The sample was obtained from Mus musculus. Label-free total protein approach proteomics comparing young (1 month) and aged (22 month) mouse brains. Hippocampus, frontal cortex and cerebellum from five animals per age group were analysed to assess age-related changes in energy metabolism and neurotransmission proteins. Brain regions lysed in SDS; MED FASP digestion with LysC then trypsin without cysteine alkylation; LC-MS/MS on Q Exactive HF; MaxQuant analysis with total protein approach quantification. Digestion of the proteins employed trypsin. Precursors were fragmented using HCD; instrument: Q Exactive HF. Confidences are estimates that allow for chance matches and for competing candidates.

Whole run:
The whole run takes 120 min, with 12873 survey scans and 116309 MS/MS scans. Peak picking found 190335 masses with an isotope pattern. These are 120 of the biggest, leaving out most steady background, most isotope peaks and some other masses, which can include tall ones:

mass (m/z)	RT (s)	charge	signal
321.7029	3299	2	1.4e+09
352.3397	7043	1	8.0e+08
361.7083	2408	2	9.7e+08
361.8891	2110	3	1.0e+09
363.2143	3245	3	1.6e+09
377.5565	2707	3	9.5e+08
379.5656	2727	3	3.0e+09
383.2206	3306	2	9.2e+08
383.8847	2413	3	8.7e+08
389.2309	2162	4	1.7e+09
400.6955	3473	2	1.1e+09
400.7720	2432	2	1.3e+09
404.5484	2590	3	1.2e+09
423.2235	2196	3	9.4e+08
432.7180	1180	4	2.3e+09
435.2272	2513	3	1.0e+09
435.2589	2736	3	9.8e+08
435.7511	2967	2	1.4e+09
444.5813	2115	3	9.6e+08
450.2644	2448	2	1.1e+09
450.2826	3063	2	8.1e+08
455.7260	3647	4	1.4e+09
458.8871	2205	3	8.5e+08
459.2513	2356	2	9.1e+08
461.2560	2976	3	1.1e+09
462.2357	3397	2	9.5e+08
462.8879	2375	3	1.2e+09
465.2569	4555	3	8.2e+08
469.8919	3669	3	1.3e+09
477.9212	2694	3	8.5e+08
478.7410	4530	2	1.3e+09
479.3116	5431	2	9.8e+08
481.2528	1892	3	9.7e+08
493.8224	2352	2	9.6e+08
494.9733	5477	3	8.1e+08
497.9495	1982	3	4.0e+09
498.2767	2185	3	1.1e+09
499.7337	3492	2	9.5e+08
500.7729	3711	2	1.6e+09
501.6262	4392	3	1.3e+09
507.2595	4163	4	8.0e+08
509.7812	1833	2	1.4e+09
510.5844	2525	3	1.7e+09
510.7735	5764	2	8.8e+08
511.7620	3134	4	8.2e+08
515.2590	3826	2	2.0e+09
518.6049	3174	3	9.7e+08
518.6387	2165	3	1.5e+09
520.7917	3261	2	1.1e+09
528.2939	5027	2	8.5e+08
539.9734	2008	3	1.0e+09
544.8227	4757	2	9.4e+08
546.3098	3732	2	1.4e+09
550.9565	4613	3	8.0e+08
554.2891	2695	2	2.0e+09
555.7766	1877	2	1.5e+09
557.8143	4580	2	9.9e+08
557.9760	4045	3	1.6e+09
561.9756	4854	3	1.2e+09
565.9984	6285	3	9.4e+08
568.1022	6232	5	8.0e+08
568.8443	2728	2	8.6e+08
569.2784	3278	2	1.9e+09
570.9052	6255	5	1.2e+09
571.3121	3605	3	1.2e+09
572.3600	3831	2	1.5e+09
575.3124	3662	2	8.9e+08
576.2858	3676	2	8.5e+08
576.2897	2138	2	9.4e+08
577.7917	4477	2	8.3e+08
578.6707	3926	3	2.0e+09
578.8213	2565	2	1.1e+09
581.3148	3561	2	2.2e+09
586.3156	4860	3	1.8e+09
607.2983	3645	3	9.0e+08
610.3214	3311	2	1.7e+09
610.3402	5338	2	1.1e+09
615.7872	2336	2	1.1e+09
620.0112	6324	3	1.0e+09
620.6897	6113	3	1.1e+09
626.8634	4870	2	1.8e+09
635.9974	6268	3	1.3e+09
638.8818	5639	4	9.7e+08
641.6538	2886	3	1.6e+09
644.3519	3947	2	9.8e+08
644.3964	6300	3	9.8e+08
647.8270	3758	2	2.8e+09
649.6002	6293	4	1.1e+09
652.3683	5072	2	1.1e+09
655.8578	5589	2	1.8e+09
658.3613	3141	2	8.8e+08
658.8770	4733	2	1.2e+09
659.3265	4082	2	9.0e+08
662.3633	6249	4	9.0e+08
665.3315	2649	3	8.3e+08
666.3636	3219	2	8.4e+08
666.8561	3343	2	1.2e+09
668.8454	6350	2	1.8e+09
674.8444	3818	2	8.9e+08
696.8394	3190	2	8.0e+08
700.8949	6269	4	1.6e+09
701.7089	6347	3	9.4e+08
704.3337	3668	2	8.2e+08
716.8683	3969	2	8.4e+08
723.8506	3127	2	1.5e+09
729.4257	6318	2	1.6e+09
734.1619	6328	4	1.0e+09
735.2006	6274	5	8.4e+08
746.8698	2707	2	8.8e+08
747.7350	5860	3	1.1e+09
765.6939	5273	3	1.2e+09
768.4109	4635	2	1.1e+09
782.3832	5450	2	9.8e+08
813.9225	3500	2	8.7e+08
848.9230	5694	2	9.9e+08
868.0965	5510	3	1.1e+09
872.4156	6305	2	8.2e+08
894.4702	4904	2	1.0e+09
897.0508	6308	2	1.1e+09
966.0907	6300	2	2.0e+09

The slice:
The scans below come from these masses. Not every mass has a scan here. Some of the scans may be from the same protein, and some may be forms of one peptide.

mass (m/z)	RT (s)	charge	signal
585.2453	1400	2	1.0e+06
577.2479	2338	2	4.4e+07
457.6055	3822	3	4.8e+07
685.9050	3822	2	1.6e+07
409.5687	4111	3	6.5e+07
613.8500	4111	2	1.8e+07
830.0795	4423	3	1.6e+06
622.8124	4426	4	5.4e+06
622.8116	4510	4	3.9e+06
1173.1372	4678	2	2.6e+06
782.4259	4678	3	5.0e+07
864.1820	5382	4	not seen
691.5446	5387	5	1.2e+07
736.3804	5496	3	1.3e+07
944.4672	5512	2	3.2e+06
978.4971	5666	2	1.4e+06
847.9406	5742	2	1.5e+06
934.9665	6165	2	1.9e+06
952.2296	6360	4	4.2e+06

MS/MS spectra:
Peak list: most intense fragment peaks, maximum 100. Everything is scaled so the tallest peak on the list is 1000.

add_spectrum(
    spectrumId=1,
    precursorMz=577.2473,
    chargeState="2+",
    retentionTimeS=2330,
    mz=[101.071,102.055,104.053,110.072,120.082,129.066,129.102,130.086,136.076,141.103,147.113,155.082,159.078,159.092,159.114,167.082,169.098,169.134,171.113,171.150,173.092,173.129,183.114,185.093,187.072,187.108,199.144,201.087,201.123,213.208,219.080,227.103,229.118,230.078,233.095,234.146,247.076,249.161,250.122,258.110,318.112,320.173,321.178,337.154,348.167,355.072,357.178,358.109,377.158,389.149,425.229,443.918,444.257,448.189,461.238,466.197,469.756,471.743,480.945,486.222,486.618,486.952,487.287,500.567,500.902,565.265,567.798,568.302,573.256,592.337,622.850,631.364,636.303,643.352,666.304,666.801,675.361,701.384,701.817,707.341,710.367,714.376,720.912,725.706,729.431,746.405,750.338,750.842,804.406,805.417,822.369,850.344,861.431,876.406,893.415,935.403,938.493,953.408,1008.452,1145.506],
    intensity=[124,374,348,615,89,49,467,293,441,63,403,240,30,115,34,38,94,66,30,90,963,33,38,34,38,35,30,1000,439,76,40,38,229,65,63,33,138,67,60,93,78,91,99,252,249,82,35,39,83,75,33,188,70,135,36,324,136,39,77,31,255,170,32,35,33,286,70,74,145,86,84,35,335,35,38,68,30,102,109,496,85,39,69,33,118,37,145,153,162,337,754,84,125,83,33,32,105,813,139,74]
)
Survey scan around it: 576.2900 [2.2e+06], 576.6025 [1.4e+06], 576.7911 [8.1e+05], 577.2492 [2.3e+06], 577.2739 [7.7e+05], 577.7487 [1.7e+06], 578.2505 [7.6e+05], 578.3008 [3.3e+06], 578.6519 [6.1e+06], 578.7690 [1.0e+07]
Labelled peaks: 102.055 = imm E, 104.053 = imm M, 129.102 = y1-H2O, 130.086 = y1-NH3, 147.113 = y1, 159.078 = internal-DA-CO, 171.113 = internal-AV, 173.092 = a2, 187.072 = internal-DA, 201.087 = b2, 201.123 = internal-VE-CO, 219.080 = internal-MD-CO, 229.118 = internal-VE, 233.095 = y2-NH3, 247.076 = internal-MD, 250.122 = y2, 258.110 = internal-DAA, 318.112 = internal-MDA, 337.154 = y3, 357.178 = internal-DAAV, 389.149 = internal-MDAA, 448.189 = y4-H2O, 466.197 = y4, 565.265 = y5, 636.303 = y6, 707.341 = y7, 822.369 = y8, 935.403 = y9-H2O, 953.408 = y9
What it could be:
* AEMDAAVESCK, probability 0.99

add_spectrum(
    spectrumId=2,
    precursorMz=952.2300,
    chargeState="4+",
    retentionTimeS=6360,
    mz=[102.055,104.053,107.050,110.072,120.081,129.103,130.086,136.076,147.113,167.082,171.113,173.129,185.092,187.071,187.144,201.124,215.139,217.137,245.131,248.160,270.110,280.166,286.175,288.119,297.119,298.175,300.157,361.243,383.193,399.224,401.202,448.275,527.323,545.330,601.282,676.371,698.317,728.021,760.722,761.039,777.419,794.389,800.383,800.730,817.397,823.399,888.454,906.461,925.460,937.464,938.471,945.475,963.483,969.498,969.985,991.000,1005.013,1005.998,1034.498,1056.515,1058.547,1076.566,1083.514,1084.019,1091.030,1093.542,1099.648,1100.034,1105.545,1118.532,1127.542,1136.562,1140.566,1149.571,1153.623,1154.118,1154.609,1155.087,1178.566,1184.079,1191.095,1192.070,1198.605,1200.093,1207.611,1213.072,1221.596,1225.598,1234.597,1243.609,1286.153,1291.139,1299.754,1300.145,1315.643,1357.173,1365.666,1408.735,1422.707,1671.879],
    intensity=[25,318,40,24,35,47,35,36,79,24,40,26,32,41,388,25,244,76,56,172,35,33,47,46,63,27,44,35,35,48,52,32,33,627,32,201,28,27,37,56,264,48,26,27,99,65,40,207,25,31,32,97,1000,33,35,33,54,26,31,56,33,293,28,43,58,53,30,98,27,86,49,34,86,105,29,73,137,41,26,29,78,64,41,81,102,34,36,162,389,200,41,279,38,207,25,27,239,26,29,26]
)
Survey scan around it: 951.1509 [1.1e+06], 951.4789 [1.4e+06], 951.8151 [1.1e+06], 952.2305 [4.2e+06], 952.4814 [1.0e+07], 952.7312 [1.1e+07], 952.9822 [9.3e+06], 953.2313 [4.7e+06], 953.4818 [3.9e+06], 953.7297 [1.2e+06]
Labelled peaks: 102.055 = imm E, 104.053 = imm M, 110.072 = imm H, 120.081 = imm F, 129.103 = y1-H2O, 130.086 = y1-NH3, 147.113 = y1, 167.082 = internal-PS-H2O, 171.113 = internal-GL, 173.129 = internal-VT-CO, 185.092 = internal-PS, 187.071 = internal-AD, 187.144 = a2, 201.124 = internal-VT, 215.139 = b2, 217.137 = internal-LM-CO, 245.131 = internal-LM, 248.160 = y2, 270.110 = internal-GET-H2O, 280.166 = internal-PSI-H2O, 286.175 = b3, 288.119 = internal-GET, 298.175 = internal-PSI, 300.157 = internal-LAD, 361.243 = y3, 383.193 = b4-H2O, 399.224 = internal-PSIT, 401.202 = b4, 448.275 = y4, 527.323 = y5-H2O, 545.330 = y5, 601.282 = b6, 676.371 = y6, 777.419 = y7, 800.383 = b23³⁺, 888.454 = y8-H2O, 906.461 = y8, 945.475 = y9-H2O, 963.483 = y9, 969.498 = b18²⁺, 1005.013 = b19²⁺, 1056.515 = b20²⁺, 1058.547 = y10-H2O, 1076.566 = y10, 1091.030 = b21-H2O²⁺, 1100.034 = b21²⁺, 1140.566 = b22-H2O²⁺, 1149.571 = b22²⁺, 1191.095 = b23-H2O²⁺, 1200.093 = b23²⁺, 1207.611 = y11, 1234.597 = b24-H2O²⁺, 1243.609 = b24²⁺, 1291.139 = b25-H2O²⁺, 1300.145 = b25²⁺, 1357.173 = b26-NH3²⁺, 1365.666 = b26²⁺, 1671.879 = b16
What it could be:
* TLADAEGDVFRGLQVVEHACSVTSLMLGETMPSITK, probability 0.99

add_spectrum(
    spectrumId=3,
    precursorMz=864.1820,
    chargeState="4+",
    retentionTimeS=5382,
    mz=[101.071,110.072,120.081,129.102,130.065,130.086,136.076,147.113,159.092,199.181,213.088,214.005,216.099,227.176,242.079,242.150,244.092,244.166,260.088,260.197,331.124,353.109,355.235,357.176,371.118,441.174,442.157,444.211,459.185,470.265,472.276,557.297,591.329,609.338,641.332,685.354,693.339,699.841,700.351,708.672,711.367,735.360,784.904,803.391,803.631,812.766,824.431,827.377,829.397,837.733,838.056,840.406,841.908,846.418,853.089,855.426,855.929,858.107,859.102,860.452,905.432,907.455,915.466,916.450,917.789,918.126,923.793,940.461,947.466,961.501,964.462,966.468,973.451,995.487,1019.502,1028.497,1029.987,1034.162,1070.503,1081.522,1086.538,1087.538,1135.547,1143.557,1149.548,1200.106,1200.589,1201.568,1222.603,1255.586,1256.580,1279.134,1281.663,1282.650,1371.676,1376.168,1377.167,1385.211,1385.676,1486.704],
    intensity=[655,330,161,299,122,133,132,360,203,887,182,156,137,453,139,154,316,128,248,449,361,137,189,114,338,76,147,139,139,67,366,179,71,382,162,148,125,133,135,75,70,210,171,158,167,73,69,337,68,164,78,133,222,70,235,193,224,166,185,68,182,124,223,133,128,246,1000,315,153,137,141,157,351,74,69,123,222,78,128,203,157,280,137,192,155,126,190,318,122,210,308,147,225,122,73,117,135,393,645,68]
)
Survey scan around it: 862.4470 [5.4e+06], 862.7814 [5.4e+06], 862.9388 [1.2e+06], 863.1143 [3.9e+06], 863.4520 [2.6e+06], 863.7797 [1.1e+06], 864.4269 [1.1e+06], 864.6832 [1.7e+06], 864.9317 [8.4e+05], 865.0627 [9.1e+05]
Labelled peaks: 101.071 = imm Q, 110.072 = imm H, 120.081 = imm F, 129.102 = y1-H2O, 130.086 = y1-NH3, 147.113 = y1, 199.181 = a2, 213.088 = internal-PD, 216.099 = internal-SGA, 227.176 = b2, 242.079 = internal-DSG-H2O, 242.150 = internal-LQ, 244.092 = internal-QD, 260.088 = internal-DSG, 260.197 = y2, 331.124 = internal-QDS, 355.235 = b3, 357.176 = internal-LQD, 444.211 = internal-LQDS, 470.265 = b4, 472.276 = y4, 557.297 = b5, 591.329 = y5-H2O, 609.338 = y5, 685.354 = b7, 803.391 = y14-H2O²⁺, 827.377 = y7, 853.089 = y23³⁺, 907.455 = b18-NH3²⁺, 923.793 = y25³⁺, 940.461 = y8, 947.466 = y26³⁺, 964.462 = y17-H2O²⁺, 966.468 = y27³⁺, 973.451 = y17²⁺, 995.487 = y28³⁺, 1029.987 = y18²⁺, 1070.503 = y9-NH3, 1086.538 = y19²⁺, 1087.538 = y9, 1143.557 = y20²⁺, 1200.106 = y21²⁺, 1201.568 = y10, 1279.134 = y23²⁺, 1282.650 = b13, 1371.676 = y12, 1376.168 = y25-H2O²⁺, 1486.704 = y13
What it could be:
* LLQDSGAPDGTLNIIHGQHDAVNFICDHPDIK, probability 0.99

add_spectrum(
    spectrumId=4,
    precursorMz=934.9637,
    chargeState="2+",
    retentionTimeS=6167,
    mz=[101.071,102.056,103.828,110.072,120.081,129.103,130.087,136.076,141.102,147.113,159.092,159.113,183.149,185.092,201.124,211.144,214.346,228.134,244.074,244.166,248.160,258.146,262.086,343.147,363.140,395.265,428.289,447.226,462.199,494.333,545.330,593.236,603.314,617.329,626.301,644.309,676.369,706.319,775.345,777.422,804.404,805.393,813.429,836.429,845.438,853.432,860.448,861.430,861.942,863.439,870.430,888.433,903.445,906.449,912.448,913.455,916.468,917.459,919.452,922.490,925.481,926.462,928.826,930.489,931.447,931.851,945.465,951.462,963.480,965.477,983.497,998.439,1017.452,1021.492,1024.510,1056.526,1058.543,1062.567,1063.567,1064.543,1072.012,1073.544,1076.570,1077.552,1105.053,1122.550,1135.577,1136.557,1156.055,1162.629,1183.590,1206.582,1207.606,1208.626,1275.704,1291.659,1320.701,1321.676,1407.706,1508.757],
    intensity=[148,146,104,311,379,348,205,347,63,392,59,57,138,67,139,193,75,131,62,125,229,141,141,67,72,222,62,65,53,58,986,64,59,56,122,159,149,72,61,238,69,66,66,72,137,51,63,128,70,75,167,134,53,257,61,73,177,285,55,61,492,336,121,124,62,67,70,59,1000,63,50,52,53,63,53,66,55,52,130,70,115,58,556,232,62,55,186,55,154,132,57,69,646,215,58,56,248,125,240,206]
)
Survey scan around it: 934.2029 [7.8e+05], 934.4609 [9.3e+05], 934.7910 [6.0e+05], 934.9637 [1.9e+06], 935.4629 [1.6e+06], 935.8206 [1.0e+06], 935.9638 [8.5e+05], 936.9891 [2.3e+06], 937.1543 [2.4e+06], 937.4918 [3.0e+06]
Relative to scan 2, the neutral mass is about 1936.98 Da lighter. The peaks in common include scan 2's y1, y2, y5, y6, y7, y10 and y11.
Labelled peaks: 102.056 = imm E, 129.103 = y1-H2O, 130.087 = y1-NH3, 147.113 = y1, 185.092 = internal-PS, 201.124 = internal-VT, 244.074 = b3-H2O, 248.160 = y2, 262.086 = b3, 343.147 = b4-H2O, 462.199 = b5, 545.330 = y5, 644.309 = b7-H2O, 676.369 = y6, 775.345 = b8-H2O, 777.422 = y7, 888.433 = b9-H2O, 906.449 = b9, 926.462 = p-NH3²⁺, 945.465 = b10-H2O, 963.480 = b10, 1058.543 = y10-H2O, 1076.570 = y10, 1207.606 = y11, 1320.701 = y12, 1407.706 = y13, 1508.757 = y14
What it could be:
* ACSVTSLMLGETMPSITK, probability 0.99

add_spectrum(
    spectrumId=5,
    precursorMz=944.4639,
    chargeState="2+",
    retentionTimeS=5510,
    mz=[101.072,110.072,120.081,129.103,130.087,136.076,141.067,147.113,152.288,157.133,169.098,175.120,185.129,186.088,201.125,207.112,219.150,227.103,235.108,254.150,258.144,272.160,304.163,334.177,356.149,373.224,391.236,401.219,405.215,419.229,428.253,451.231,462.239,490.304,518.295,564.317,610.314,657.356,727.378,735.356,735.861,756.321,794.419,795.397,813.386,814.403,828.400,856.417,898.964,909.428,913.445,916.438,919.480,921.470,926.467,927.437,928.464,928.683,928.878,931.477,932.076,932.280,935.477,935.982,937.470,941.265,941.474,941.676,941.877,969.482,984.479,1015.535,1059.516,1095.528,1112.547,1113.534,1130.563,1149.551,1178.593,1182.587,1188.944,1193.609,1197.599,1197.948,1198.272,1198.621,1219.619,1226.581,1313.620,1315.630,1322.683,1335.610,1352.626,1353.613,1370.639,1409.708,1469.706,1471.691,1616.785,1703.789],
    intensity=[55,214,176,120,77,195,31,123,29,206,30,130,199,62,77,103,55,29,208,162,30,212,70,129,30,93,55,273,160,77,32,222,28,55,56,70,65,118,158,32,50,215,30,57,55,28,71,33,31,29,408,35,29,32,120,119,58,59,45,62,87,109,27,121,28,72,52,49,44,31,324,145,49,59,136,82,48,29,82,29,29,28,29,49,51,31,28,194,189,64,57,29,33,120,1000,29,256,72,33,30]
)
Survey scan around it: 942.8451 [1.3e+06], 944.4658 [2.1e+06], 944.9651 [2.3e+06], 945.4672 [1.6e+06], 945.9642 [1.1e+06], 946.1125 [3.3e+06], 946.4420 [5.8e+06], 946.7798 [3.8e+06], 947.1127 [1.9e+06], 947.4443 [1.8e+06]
Labelled peaks: 101.072 = imm Q, 120.081 = imm F, 136.076 = imm Y, 157.133 = a2, 175.120 = y1, 185.129 = b2, 201.125 = internal-IS, 207.112 = internal-SF-CO, 235.108 = internal-SF, 254.150 = b3-H2O, 272.160 = b3, 304.163 = y2, 334.177 = internal-SFV, 391.236 = a4, 401.219 = b4-H2O, 419.229 = b4, 451.231 = y3, 490.304 = a5, 518.295 = b5, 564.317 = y4, 727.378 = y5, 735.356 = y13²⁺, 735.861 = y13²⁺ isotope, 856.417 = y6, 913.445 = y7, 984.479 = y8, 1112.547 = y9, 1226.581 = y10, 1313.620 = y11, 1352.626 = y12-H2O, 1353.613 = y12-NH3, 1370.639 = y12, 1469.706 = y13, 1616.785 = y14, 1703.789 = y15
What it could be:
* AISFVGSNQAGEYIFER, probability 0.99

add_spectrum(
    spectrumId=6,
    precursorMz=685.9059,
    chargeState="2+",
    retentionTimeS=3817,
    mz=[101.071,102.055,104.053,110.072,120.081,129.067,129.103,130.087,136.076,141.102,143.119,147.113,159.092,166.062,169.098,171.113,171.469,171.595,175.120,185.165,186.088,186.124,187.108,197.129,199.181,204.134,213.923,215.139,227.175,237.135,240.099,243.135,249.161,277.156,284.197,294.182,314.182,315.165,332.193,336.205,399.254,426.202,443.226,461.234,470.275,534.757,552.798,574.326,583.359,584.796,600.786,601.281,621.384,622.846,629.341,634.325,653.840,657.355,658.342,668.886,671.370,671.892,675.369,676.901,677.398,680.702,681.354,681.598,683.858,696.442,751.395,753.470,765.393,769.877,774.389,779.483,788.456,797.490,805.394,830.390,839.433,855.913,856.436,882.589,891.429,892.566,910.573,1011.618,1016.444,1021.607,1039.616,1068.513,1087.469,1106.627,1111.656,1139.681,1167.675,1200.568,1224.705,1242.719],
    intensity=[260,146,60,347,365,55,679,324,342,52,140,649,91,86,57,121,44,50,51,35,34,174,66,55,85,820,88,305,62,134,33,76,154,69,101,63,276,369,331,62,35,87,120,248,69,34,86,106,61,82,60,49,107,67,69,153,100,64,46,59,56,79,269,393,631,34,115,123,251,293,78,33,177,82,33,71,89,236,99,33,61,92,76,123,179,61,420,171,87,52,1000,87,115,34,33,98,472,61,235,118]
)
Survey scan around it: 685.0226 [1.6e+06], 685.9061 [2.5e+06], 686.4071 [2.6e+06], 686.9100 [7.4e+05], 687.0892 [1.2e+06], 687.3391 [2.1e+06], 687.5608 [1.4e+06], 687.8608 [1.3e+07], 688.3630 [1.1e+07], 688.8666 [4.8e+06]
Labelled peaks: 101.071 = imm Q, 102.055 = a1, 129.103 = y1-H2O, 130.087 = y1-NH3, 147.113 = y1, 186.088 = internal-QG, 186.124 = y2-H2O, 187.108 = y2-NH3, 199.181 = internal-LI-CO, 204.134 = y2, 215.139 = a2, 227.175 = internal-LI, 243.135 = b2, 314.182 = y3-H2O, 315.165 = y3-NH3, 332.193 = y3, 399.254 = b7²⁺, 443.226 = y4-H2O, 461.234 = y4, 470.275 = b4, 574.326 = y5, 583.359 = b5, 621.384 = y11²⁺, 657.355 = y6-H2O, 658.342 = y6-NH3, 675.369 = y6, 676.901 = p-H2O²⁺, 677.398 = p-NH3²⁺, 696.442 = b6, 779.483 = b7-H2O, 788.456 = y7, 797.490 = b7, 892.566 = b8-H2O, 910.573 = b8, 1011.618 = a9, 1021.607 = b9-H2O, 1039.616 = b9, 1111.656 = y10-NH3, 1139.681 = a10, 1167.675 = b10, 1224.705 = b11
What it could be:
* EIARLITLEQGK, probability 0.99

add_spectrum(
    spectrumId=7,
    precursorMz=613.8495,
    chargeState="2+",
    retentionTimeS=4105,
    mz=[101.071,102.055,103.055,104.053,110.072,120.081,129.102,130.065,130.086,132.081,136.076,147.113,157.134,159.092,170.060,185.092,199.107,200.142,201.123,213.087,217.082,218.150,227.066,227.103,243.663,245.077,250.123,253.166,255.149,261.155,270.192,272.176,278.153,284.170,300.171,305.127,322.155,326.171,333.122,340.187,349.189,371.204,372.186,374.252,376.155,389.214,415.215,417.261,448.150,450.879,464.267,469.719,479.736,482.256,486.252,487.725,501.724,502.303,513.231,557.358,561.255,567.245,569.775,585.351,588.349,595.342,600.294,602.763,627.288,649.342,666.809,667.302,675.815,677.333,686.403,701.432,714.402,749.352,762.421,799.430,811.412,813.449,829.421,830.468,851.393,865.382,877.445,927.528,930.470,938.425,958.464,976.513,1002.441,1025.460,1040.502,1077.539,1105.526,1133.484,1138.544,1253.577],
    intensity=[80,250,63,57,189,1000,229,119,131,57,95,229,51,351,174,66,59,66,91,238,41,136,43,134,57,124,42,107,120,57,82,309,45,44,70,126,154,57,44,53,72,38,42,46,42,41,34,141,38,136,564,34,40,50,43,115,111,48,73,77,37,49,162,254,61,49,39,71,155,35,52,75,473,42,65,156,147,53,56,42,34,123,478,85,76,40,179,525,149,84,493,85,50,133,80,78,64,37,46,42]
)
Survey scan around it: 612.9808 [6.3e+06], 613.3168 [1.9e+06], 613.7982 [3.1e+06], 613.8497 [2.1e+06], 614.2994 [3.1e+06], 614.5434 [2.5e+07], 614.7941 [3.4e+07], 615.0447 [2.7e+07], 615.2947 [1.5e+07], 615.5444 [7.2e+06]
Labelled peaks: 102.055 = imm E, 129.102 = y1-H2O, 130.086 = y1-NH3, 147.113 = y1, 159.092 = imm W, 201.123 = y2-NH3, 218.150 = y2, 272.176 = a2, 300.171 = b2, 340.187 = internal-LPE, 371.204 = internal-VDR, 374.252 = y3, 464.267 = y8²⁺, 588.349 = y5, 701.432 = y6, 813.449 = y7-NH3, 830.468 = y7, 927.528 = y8
What it could be:
* WLPELVDRAK, probability 0.99
Likely co-fragmented peptide: LRFPAEDEFPDLSSHNNHMAK (4+, m/z 614.54): 270.192 = b2, 349.189 = y3, 417.261 = b3, 486.252 = y4, 585.351 = b5, 600.294 = y5, 829.421 = b7, 851.393 = y7, 938.425 = y8, 958.464 = b8, 1025.460 = y9, 1105.526 = b9, 1138.544 = y10, 1253.577 = y11

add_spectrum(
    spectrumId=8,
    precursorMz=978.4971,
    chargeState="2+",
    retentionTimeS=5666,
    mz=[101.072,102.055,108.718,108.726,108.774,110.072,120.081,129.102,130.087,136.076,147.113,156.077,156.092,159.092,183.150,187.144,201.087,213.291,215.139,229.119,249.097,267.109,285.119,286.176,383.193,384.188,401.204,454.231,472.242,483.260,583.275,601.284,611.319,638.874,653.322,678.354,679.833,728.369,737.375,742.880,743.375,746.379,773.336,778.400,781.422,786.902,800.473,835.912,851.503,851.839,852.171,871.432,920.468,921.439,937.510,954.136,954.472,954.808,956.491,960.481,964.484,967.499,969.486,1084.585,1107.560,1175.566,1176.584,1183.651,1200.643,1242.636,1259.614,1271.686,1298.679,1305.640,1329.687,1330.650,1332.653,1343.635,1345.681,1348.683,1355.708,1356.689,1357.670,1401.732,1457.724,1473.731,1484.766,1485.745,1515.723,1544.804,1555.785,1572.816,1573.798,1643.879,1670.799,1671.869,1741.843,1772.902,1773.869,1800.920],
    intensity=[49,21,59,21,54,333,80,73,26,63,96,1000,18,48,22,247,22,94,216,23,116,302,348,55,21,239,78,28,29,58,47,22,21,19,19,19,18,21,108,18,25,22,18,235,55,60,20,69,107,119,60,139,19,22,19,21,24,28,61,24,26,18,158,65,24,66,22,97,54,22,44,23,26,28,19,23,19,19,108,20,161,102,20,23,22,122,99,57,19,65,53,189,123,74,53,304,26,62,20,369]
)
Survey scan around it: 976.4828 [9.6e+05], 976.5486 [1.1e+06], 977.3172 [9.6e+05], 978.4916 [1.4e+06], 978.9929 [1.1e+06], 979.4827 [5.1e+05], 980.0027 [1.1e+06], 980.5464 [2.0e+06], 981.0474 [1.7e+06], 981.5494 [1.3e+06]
Compared with scan 2, this peptide measures about 1849.91 Da lighter. The peaks in common include that scan's b2, b3, b4, b6 and b16.
Labelled peaks: 101.072 = imm Q, 102.055 = imm E, 110.072 = imm H, 120.081 = imm F, 156.077 = y1, 187.144 = a2, 201.087 = internal-AE, 215.139 = b2, 229.119 = internal-VE, 267.109 = y2-H2O, 285.119 = y2, 286.176 = b3, 383.193 = b4-H2O, 384.188 = y3, 401.204 = b4, 454.231 = b5-H2O, 472.242 = b5, 483.260 = y4, 583.275 = b6-H2O, 601.284 = b6, 611.319 = y5, 678.354 = y12²⁺, 728.369 = b14-H2O²⁺, 737.375 = b14²⁺, 742.880 = y13²⁺, 773.336 = b8, 778.400 = y14²⁺, 781.422 = y7, 786.902 = b15²⁺, 835.912 = y15²⁺, 871.432 = y16²⁺, 937.510 = y8, 969.486 = p-H2O²⁺, 1084.585 = y9, 1175.566 = b11, 1183.651 = y10, 1298.679 = y11, 1345.681 = b13, 1355.708 = y12, 1473.731 = b14, 1484.766 = y13, 1544.804 = a15, 1555.785 = y14, 1572.816 = b15, 1643.879 = a16, 1670.799 = y15, 1671.869 = b16, 1741.843 = y16, 1800.920 = b17
What it could be:
* TLADAEGDVFRGLQVVEH, probability 0.99

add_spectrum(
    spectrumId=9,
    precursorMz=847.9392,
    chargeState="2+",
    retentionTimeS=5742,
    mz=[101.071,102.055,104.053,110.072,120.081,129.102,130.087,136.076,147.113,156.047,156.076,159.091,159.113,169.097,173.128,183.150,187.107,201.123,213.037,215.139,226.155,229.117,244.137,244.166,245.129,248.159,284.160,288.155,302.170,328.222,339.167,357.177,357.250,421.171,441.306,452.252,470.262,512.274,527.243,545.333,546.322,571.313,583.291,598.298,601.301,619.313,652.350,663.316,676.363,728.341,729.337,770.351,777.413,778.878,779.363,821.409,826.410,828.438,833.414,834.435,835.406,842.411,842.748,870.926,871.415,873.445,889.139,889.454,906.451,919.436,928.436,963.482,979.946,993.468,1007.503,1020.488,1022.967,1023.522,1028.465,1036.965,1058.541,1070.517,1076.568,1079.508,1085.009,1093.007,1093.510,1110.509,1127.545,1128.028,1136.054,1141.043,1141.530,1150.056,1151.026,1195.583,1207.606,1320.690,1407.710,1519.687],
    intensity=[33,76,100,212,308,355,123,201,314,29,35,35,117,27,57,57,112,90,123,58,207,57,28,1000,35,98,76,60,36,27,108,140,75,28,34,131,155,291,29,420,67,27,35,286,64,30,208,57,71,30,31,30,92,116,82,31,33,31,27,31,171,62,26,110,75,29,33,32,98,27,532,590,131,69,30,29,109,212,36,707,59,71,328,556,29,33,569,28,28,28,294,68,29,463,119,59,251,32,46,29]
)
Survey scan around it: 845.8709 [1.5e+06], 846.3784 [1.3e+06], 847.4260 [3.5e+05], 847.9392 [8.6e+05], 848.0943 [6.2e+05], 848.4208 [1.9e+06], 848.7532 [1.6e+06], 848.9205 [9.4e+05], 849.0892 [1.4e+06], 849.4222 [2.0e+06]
Against scan 4, the neutral mass is about 174.05 Da lighter. The peaks in common include scan 4's y2, y5, y6, y7, y10, y11, y12 and y13. Moved by the same mass: scan 4's b5 to 288.155 (b3 here).
Labelled peaks: 102.055 = imm E, 104.053 = imm M, 129.102 = y1-H2O, 130.087 = y1-NH3, 147.113 = y1, 159.113 = a2, 169.097 = b2-H2O, 187.107 = b2, 248.159 = y2, 284.160 = internal-TSL-H2O, 288.155 = b3, 302.170 = internal-TSL, 357.177 = b4-H2O, 470.262 = b5-H2O, 545.333 = y5, 601.301 = b6-H2O, 619.313 = b6, 676.363 = y6, 777.413 = y7, 906.451 = y8, 963.482 = y9, 1058.541 = y10-H2O, 1076.568 = y10, 1207.606 = y11, 1320.690 = y12, 1407.710 = y13
What it could be:
* SVTSLMLGETMPSITK, probability 0.99

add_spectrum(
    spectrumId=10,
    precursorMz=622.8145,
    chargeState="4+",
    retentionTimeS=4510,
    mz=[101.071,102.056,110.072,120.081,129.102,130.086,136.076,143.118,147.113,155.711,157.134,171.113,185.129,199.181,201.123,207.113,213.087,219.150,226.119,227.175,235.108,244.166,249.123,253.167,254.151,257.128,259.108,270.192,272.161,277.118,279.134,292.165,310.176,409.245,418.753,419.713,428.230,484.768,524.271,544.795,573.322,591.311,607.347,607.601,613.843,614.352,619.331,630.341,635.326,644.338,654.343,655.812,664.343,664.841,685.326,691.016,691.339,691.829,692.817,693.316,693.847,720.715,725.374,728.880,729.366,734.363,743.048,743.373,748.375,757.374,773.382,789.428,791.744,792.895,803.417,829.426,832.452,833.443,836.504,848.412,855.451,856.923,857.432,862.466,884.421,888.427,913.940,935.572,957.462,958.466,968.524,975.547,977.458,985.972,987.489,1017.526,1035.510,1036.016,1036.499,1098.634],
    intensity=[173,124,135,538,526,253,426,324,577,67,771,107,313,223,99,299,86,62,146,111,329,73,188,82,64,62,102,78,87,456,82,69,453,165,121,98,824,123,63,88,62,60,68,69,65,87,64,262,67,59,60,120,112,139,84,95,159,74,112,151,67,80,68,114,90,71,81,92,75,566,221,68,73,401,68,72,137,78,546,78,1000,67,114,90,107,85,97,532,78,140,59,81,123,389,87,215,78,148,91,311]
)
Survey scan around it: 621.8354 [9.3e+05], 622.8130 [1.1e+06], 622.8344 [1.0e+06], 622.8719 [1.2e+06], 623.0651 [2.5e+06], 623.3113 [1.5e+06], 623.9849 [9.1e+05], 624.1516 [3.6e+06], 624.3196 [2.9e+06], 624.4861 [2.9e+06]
Relative to scan 5, this peptide measures about 600.32 Da heavier. Recurring here: scan 5's b2 and b3. Shifted by that mass, divided by the ion's charge: scan 5's y13²⁺ to 1035.510 (y19²⁺ here).
Labelled peaks: 101.071 = imm Q, 102.056 = imm E, 120.081 = imm F, 129.102 = y1-H2O, 130.086 = y1-NH3, 136.076 = imm Y, 147.113 = y1, 157.134 = a2, 185.129 = b2, 207.113 = y6³⁺, 244.166 = a3, 254.151 = b3-H2O, 272.161 = b3, 644.338 = b7-H2O, 664.343 = y11²⁺, 664.841 = y11²⁺ isotope, 748.375 = y13-H2O²⁺, 757.374 = y13²⁺, 792.895 = y14²⁺, 848.412 = y15-NH3²⁺, 856.923 = y15²⁺, 857.432 = y15²⁺ isotope, 913.940 = y16²⁺, 957.462 = y17²⁺, 958.466 = b10-NH3, 977.458 = y18-NH3²⁺, 985.972 = y18²⁺, 1035.510 = y19²⁺, 1036.016 = y19²⁺ isotope
What it could be:
* AISFVGSNQAGEYIFERGSRN[+0.9840]GK, probability 0.75

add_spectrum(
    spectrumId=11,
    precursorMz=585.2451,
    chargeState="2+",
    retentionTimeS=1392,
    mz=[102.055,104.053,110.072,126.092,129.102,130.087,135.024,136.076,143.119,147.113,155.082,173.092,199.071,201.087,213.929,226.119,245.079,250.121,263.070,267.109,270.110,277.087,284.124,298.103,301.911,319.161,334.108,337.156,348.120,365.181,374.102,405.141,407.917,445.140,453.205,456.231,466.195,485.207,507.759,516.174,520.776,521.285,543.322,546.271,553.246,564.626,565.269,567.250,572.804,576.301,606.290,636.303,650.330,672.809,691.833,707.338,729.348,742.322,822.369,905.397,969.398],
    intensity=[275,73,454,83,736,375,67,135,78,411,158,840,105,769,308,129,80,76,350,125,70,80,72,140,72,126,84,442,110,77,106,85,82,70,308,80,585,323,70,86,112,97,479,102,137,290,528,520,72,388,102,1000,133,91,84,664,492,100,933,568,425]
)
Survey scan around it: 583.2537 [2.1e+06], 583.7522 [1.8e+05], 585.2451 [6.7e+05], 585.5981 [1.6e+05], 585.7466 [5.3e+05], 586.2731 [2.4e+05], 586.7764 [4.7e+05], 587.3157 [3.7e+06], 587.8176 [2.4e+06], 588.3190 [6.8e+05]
Relative to scan 1, this peptide measures about 16.00 Da heavier. Recurring here: that scan's y1, y2, y3, y4, y5, y6, y7 and y8. Shifted by that mass: that scan's y9 to 969.398.
Labelled peaks: 102.055 = imm E, 104.053 = imm M, 129.102 = y1-H2O, 130.087 = y1-NH3, 147.113 = y1, 173.092 = a2, 201.087 = b2, 250.121 = y2, 263.070 = internal-M[+15.9949]D, 277.087 = internal-EM[+15.9949], 284.124 = b3-CH4SO, 334.108 = internal-M[+15.9949]DA, 337.156 = y3, 348.120 = b3, 405.141 = internal-M[+15.9949]DAA, 445.140 = b4-H2O, 453.205 = y9-CH4SO²⁺, 466.195 = y4, 485.207 = y9²⁺, 516.174 = b5-H2O, 553.246 = p-CH4SO²⁺, 565.269 = y5, 636.303 = y6, 707.338 = y7, 822.369 = y8, 969.398 = y9
What it could be:
* AEM[+15.9949]DAAVESCK, probability 0.99

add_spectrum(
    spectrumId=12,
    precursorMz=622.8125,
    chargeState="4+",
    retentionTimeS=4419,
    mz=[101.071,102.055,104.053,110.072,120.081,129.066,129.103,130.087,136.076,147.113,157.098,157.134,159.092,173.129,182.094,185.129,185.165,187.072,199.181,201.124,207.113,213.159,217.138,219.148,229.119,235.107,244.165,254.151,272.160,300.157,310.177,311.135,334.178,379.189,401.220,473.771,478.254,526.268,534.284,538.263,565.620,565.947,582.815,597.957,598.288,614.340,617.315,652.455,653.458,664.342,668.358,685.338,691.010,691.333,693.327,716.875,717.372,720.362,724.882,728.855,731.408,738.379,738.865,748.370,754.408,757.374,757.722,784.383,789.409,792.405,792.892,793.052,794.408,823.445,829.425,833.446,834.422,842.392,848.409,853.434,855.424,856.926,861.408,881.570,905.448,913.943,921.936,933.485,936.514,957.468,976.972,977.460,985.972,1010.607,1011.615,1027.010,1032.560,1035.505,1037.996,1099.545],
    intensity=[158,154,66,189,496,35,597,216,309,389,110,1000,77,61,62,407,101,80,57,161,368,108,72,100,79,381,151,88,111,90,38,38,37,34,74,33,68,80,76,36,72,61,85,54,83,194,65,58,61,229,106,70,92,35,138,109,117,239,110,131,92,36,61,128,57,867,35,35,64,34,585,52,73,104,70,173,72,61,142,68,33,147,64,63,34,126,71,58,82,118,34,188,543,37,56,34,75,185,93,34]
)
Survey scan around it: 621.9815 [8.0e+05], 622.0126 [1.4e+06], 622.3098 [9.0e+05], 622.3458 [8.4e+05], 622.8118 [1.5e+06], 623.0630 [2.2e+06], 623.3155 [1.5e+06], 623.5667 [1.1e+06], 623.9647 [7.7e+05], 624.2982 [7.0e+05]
Against scan 5, this peptide measures about 600.31 Da heavier. The peaks in common include that scan's b2 and b3. Moved by the same mass, divided by the ion's charge: that scan's y13²⁺ to 1035.505 (y19²⁺ here).
Labelled peaks: 101.071 = imm Q, 102.055 = imm E, 120.081 = imm F, 129.066 = internal-AG, 129.103 = y1-H2O, 130.087 = y1-NH3, 136.076 = imm Y, 147.113 = y1, 157.098 = internal-VG, 157.134 = a2, 159.092 = y4³⁺, 173.129 = internal-IS-CO, 185.129 = b2, 187.072 = internal-GE, 201.124 = internal-IS, 207.113 = y6³⁺, 235.107 = internal-SF, 244.165 = a3, 254.151 = b3-H2O, 272.160 = b3, 334.178 = internal-SFV, 401.220 = b4-H2O, 526.268 = y9²⁺, 582.815 = y10²⁺, 664.342 = y11²⁺, 748.370 = y13-H2O²⁺, 757.374 = y13²⁺, 784.383 = y14-NH3²⁺, 792.892 = y14²⁺, 848.409 = y15-NH3²⁺, 856.926 = y15²⁺, 913.943 = y16²⁺, 957.468 = y17²⁺, 976.972 = y18-H2O²⁺, 977.460 = y18-NH3²⁺, 985.972 = y18²⁺, 1035.505 = y19²⁺
What it could be:
* AISFVGSNQAGEYIFERGSRN[+0.9840]GK, probability 0.80

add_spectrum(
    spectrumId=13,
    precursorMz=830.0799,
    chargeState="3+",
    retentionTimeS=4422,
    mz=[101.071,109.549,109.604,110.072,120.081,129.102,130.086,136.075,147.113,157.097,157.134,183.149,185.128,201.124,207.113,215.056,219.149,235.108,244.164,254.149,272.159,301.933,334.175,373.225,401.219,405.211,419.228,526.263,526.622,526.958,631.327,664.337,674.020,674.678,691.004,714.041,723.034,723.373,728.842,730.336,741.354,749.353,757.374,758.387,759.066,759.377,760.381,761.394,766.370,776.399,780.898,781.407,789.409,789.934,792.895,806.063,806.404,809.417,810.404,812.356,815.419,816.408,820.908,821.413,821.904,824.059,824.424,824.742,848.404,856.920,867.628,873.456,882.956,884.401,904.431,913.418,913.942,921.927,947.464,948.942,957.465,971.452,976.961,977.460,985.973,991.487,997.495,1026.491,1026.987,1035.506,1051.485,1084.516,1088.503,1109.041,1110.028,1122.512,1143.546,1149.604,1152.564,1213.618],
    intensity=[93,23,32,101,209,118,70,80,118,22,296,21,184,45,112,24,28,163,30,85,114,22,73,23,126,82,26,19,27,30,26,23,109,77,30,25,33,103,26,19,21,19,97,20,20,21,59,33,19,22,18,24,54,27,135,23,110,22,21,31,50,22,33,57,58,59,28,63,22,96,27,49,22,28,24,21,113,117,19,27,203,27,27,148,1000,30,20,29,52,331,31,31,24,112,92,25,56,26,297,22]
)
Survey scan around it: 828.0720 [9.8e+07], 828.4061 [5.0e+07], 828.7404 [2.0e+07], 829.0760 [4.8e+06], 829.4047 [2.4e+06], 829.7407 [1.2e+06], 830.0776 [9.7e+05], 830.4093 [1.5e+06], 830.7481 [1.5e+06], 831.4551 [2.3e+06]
Against scan 5, this peptide measures about 600.30 Da heavier. The peaks in common include that scan's b2, b3 and b4. Moved by the same mass, divided by the ion's charge: that scan's y13²⁺ to 1035.506 (y19²⁺ here).
Labelled peaks: 101.071 = imm Q, 120.081 = imm F, 129.102 = y1-H2O, 130.086 = y1-NH3, 136.075 = imm Y, 147.113 = y1, 157.097 = internal-VG, 157.134 = a2, 185.128 = b2, 201.124 = internal-IS, 207.113 = internal-SF-CO, 235.108 = internal-SF, 244.164 = a3, 254.149 = b3-H2O, 272.159 = b3, 334.175 = internal-SFV, 401.219 = b4-H2O, 419.228 = b4, 526.263 = y9²⁺, 664.337 = y11²⁺, 757.374 = y13²⁺, 758.387 = b8-H2O, 759.377 = b8-NH3, 776.399 = b8, 792.895 = y14²⁺, 806.404 = y22³⁺, 824.059 = p-H2O³⁺, 848.404 = y15-NH3²⁺, 856.920 = y15²⁺, 913.942 = y16²⁺, 948.942 = y17-NH3²⁺, 957.465 = y17²⁺, 976.961 = y18-H2O²⁺, 977.460 = y18-NH3²⁺, 985.973 = y18²⁺, 1026.491 = y19-H2O²⁺, 1026.987 = y19-NH3²⁺, 1035.506 = y19²⁺, 1109.041 = y20²⁺, 1143.546 = b12-H2O, 1152.564 = y21²⁺
What it could be:
* AISFVGSNQAGEYIFERGSRN[+0.9840]GK, probability 0.85

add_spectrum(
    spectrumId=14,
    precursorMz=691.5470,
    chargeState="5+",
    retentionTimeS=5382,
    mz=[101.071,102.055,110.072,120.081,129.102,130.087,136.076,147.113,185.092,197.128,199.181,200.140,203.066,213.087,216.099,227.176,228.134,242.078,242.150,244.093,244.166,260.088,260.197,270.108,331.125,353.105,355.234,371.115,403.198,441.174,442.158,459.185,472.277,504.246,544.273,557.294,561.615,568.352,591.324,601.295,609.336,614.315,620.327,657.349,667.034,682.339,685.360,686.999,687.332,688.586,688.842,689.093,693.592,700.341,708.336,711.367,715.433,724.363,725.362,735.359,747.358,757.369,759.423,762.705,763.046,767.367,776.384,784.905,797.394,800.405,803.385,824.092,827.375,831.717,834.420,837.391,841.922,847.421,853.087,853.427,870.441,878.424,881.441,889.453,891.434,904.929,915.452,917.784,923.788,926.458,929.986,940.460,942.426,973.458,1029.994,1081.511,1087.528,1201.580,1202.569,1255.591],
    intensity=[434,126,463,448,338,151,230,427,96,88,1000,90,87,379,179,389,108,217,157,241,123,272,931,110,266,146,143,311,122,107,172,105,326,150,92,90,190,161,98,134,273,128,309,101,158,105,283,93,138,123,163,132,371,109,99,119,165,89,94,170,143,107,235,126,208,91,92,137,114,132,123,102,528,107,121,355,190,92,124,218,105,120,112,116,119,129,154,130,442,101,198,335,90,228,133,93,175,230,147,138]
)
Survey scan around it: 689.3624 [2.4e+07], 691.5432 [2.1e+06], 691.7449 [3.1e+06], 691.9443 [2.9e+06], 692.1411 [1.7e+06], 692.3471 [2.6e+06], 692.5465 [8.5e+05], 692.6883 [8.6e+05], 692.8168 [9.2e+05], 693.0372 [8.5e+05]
Same neutral mass as scan 3, at another charge and at about the same time. Shared peaks include that scan's y7, y8, y9, y10, y17²⁺, y18²⁺, y23³⁺ and y25³⁺.
Labelled peaks: 101.071 = imm Q, 110.072 = imm H, 120.081 = imm F, 129.102 = y1-H2O, 130.087 = y1-NH3, 147.113 = y1, 185.092 = internal-PD-CO, 199.181 = a2, 200.140 = internal-LN-CO, 203.066 = internal-DS, 213.087 = internal-PD, 216.099 = internal-SGA, 227.176 = b2, 228.134 = internal-LN, 242.078 = internal-DSG-H2O, 242.150 = internal-LQ, 244.093 = internal-QD, 260.088 = internal-DSG, 260.197 = y2, 270.108 = internal-PDG, 331.125 = internal-QDS, 355.234 = b3, 472.277 = y4, 544.273 = y9²⁺, 557.294 = b5, 591.324 = y5-H2O, 601.295 = y10²⁺, 609.336 = y5, 614.315 = b6, 685.360 = b7, 686.999 = y18³⁺, 687.332 = y18³⁺ isotope, 724.363 = y6, 762.705 = y20³⁺, 763.046 = y20³⁺ isotope, 800.405 = y21³⁺, 803.385 = y14-H2O²⁺, 827.375 = y7, 853.087 = y23³⁺, 853.427 = y23³⁺ isotope, 891.434 = y24³⁺, 904.929 = y16²⁺, 923.788 = y25³⁺, 940.460 = y8, 973.458 = y17²⁺, 1029.994 = y18²⁺, 1087.528 = y9, 1201.580 = y10
What it could be:
* LLQDSGAPDGTLNIIHGQHDAVNFICDHPDIK, probability 0.99

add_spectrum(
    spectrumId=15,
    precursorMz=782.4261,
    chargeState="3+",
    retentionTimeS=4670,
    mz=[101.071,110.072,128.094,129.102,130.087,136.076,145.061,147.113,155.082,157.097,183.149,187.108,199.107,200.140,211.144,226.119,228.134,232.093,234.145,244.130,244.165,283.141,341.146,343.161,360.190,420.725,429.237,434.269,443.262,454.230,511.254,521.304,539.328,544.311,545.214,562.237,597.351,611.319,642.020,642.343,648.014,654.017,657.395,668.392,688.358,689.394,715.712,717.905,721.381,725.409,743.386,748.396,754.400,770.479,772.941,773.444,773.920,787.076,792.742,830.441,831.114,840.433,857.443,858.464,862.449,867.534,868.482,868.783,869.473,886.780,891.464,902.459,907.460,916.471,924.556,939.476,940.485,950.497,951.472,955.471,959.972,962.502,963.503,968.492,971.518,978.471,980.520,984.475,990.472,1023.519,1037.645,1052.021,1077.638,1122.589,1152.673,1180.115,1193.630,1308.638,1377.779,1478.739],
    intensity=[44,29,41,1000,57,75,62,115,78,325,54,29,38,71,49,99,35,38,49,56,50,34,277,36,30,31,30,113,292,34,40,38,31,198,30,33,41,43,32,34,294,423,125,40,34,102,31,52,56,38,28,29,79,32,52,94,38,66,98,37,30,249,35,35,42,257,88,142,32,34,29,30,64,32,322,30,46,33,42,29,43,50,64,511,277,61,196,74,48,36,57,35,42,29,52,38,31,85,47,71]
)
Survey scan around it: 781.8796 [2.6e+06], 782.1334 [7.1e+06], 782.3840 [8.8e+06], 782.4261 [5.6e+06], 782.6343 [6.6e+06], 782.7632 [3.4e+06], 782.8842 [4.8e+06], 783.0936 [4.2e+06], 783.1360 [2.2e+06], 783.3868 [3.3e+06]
Labelled peaks: 101.071 = imm Q, 129.102 = y1-H2O, 130.087 = y1-NH3, 147.113 = y1, 200.140 = a2, 226.119 = internal-PGA, 228.134 = b2, 283.141 = internal-QPG, 341.146 = internal-DQP, 420.725 = b8²⁺, 434.269 = y8²⁺, 443.262 = y4, 454.230 = internal-PGADL, 511.254 = internal-PGADLG, 544.311 = y5, 597.351 = b5, 657.395 = y6, 668.392 = b6, 689.394 = y14²⁺, 725.409 = b7, 770.479 = y7, 830.441 = y17-H2O²⁺, 840.433 = b8, 867.534 = y8, 924.556 = y9, 950.497 = b9-H2O, 951.472 = b9-NH3, 968.492 = b9, 1037.645 = y10, 1152.673 = y11, 1308.638 = b13, 1377.779 = y14, 1478.739 = b15
What it could be:
* NLRVNAGDQPGADLGPLITPQAK, probability 0.99

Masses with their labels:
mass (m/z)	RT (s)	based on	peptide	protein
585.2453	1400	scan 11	AEM[+15.9949]DAAVESCK	Aldh6a1
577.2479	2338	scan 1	AEMDAAVESCK	Aldh6a1
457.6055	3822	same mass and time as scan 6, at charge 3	EIARLITLEQGK	Aldh6a1
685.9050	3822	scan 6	EIARLITLEQGK	Aldh6a1
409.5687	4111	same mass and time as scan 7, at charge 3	WLPELVDRAK	Aldh6a1
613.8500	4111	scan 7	WLPELVDRAK	Aldh6a1
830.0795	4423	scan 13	AISFVGSNQAGEYIFERGSRN[+0.9840]GK	Aldh6a1
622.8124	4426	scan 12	AISFVGSNQAGEYIFERGSRN[+0.9840]GK (uncertain)	Aldh6a1, if the peptide is right
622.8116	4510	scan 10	AISFVGSNQAGEYIFERGSRN[+0.9840]GK (uncertain)	Aldh6a1, if the peptide is right
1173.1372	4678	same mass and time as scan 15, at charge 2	NLRVNAGDQPGADLGPLITPQAK	Aldh6a1
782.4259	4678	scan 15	NLRVNAGDQPGADLGPLITPQAK	Aldh6a1
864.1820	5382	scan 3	LLQDSGAPDGTLNIIHGQHDAVNFICDHPDIK	Aldh6a1
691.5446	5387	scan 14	LLQDSGAPDGTLNIIHGQHDAVNFICDHPDIK	Aldh6a1
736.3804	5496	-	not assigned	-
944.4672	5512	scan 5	AISFVGSNQAGEYIFER	Aldh6a1
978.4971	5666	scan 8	TLADAEGDVFRGLQVVEH	Aldh6a1
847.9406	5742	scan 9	SVTSLMLGETMPSITK	Aldh6a1
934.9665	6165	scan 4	ACSVTSLMLGETMPSITK	Aldh6a1
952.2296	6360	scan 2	TLADAEGDVFRGLQVVEHACSVTSLMLGETMPSITK	Aldh6a1

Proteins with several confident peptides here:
- Scans 1, 2, 3, 4, 5, 6, 7, 8, 9, 11, 13, 14 and 15: 11 peptides of Methylmalonate-semialdehyde/malonate-semialdehyde dehydrogenase [acylating], mitochondrial (Aldh6a1, Q9EQ20). These scans cover residues 77-87, 118-165, 224-278 and 332-364 of its 535 residues. Scans 10 and 12 may belong here too.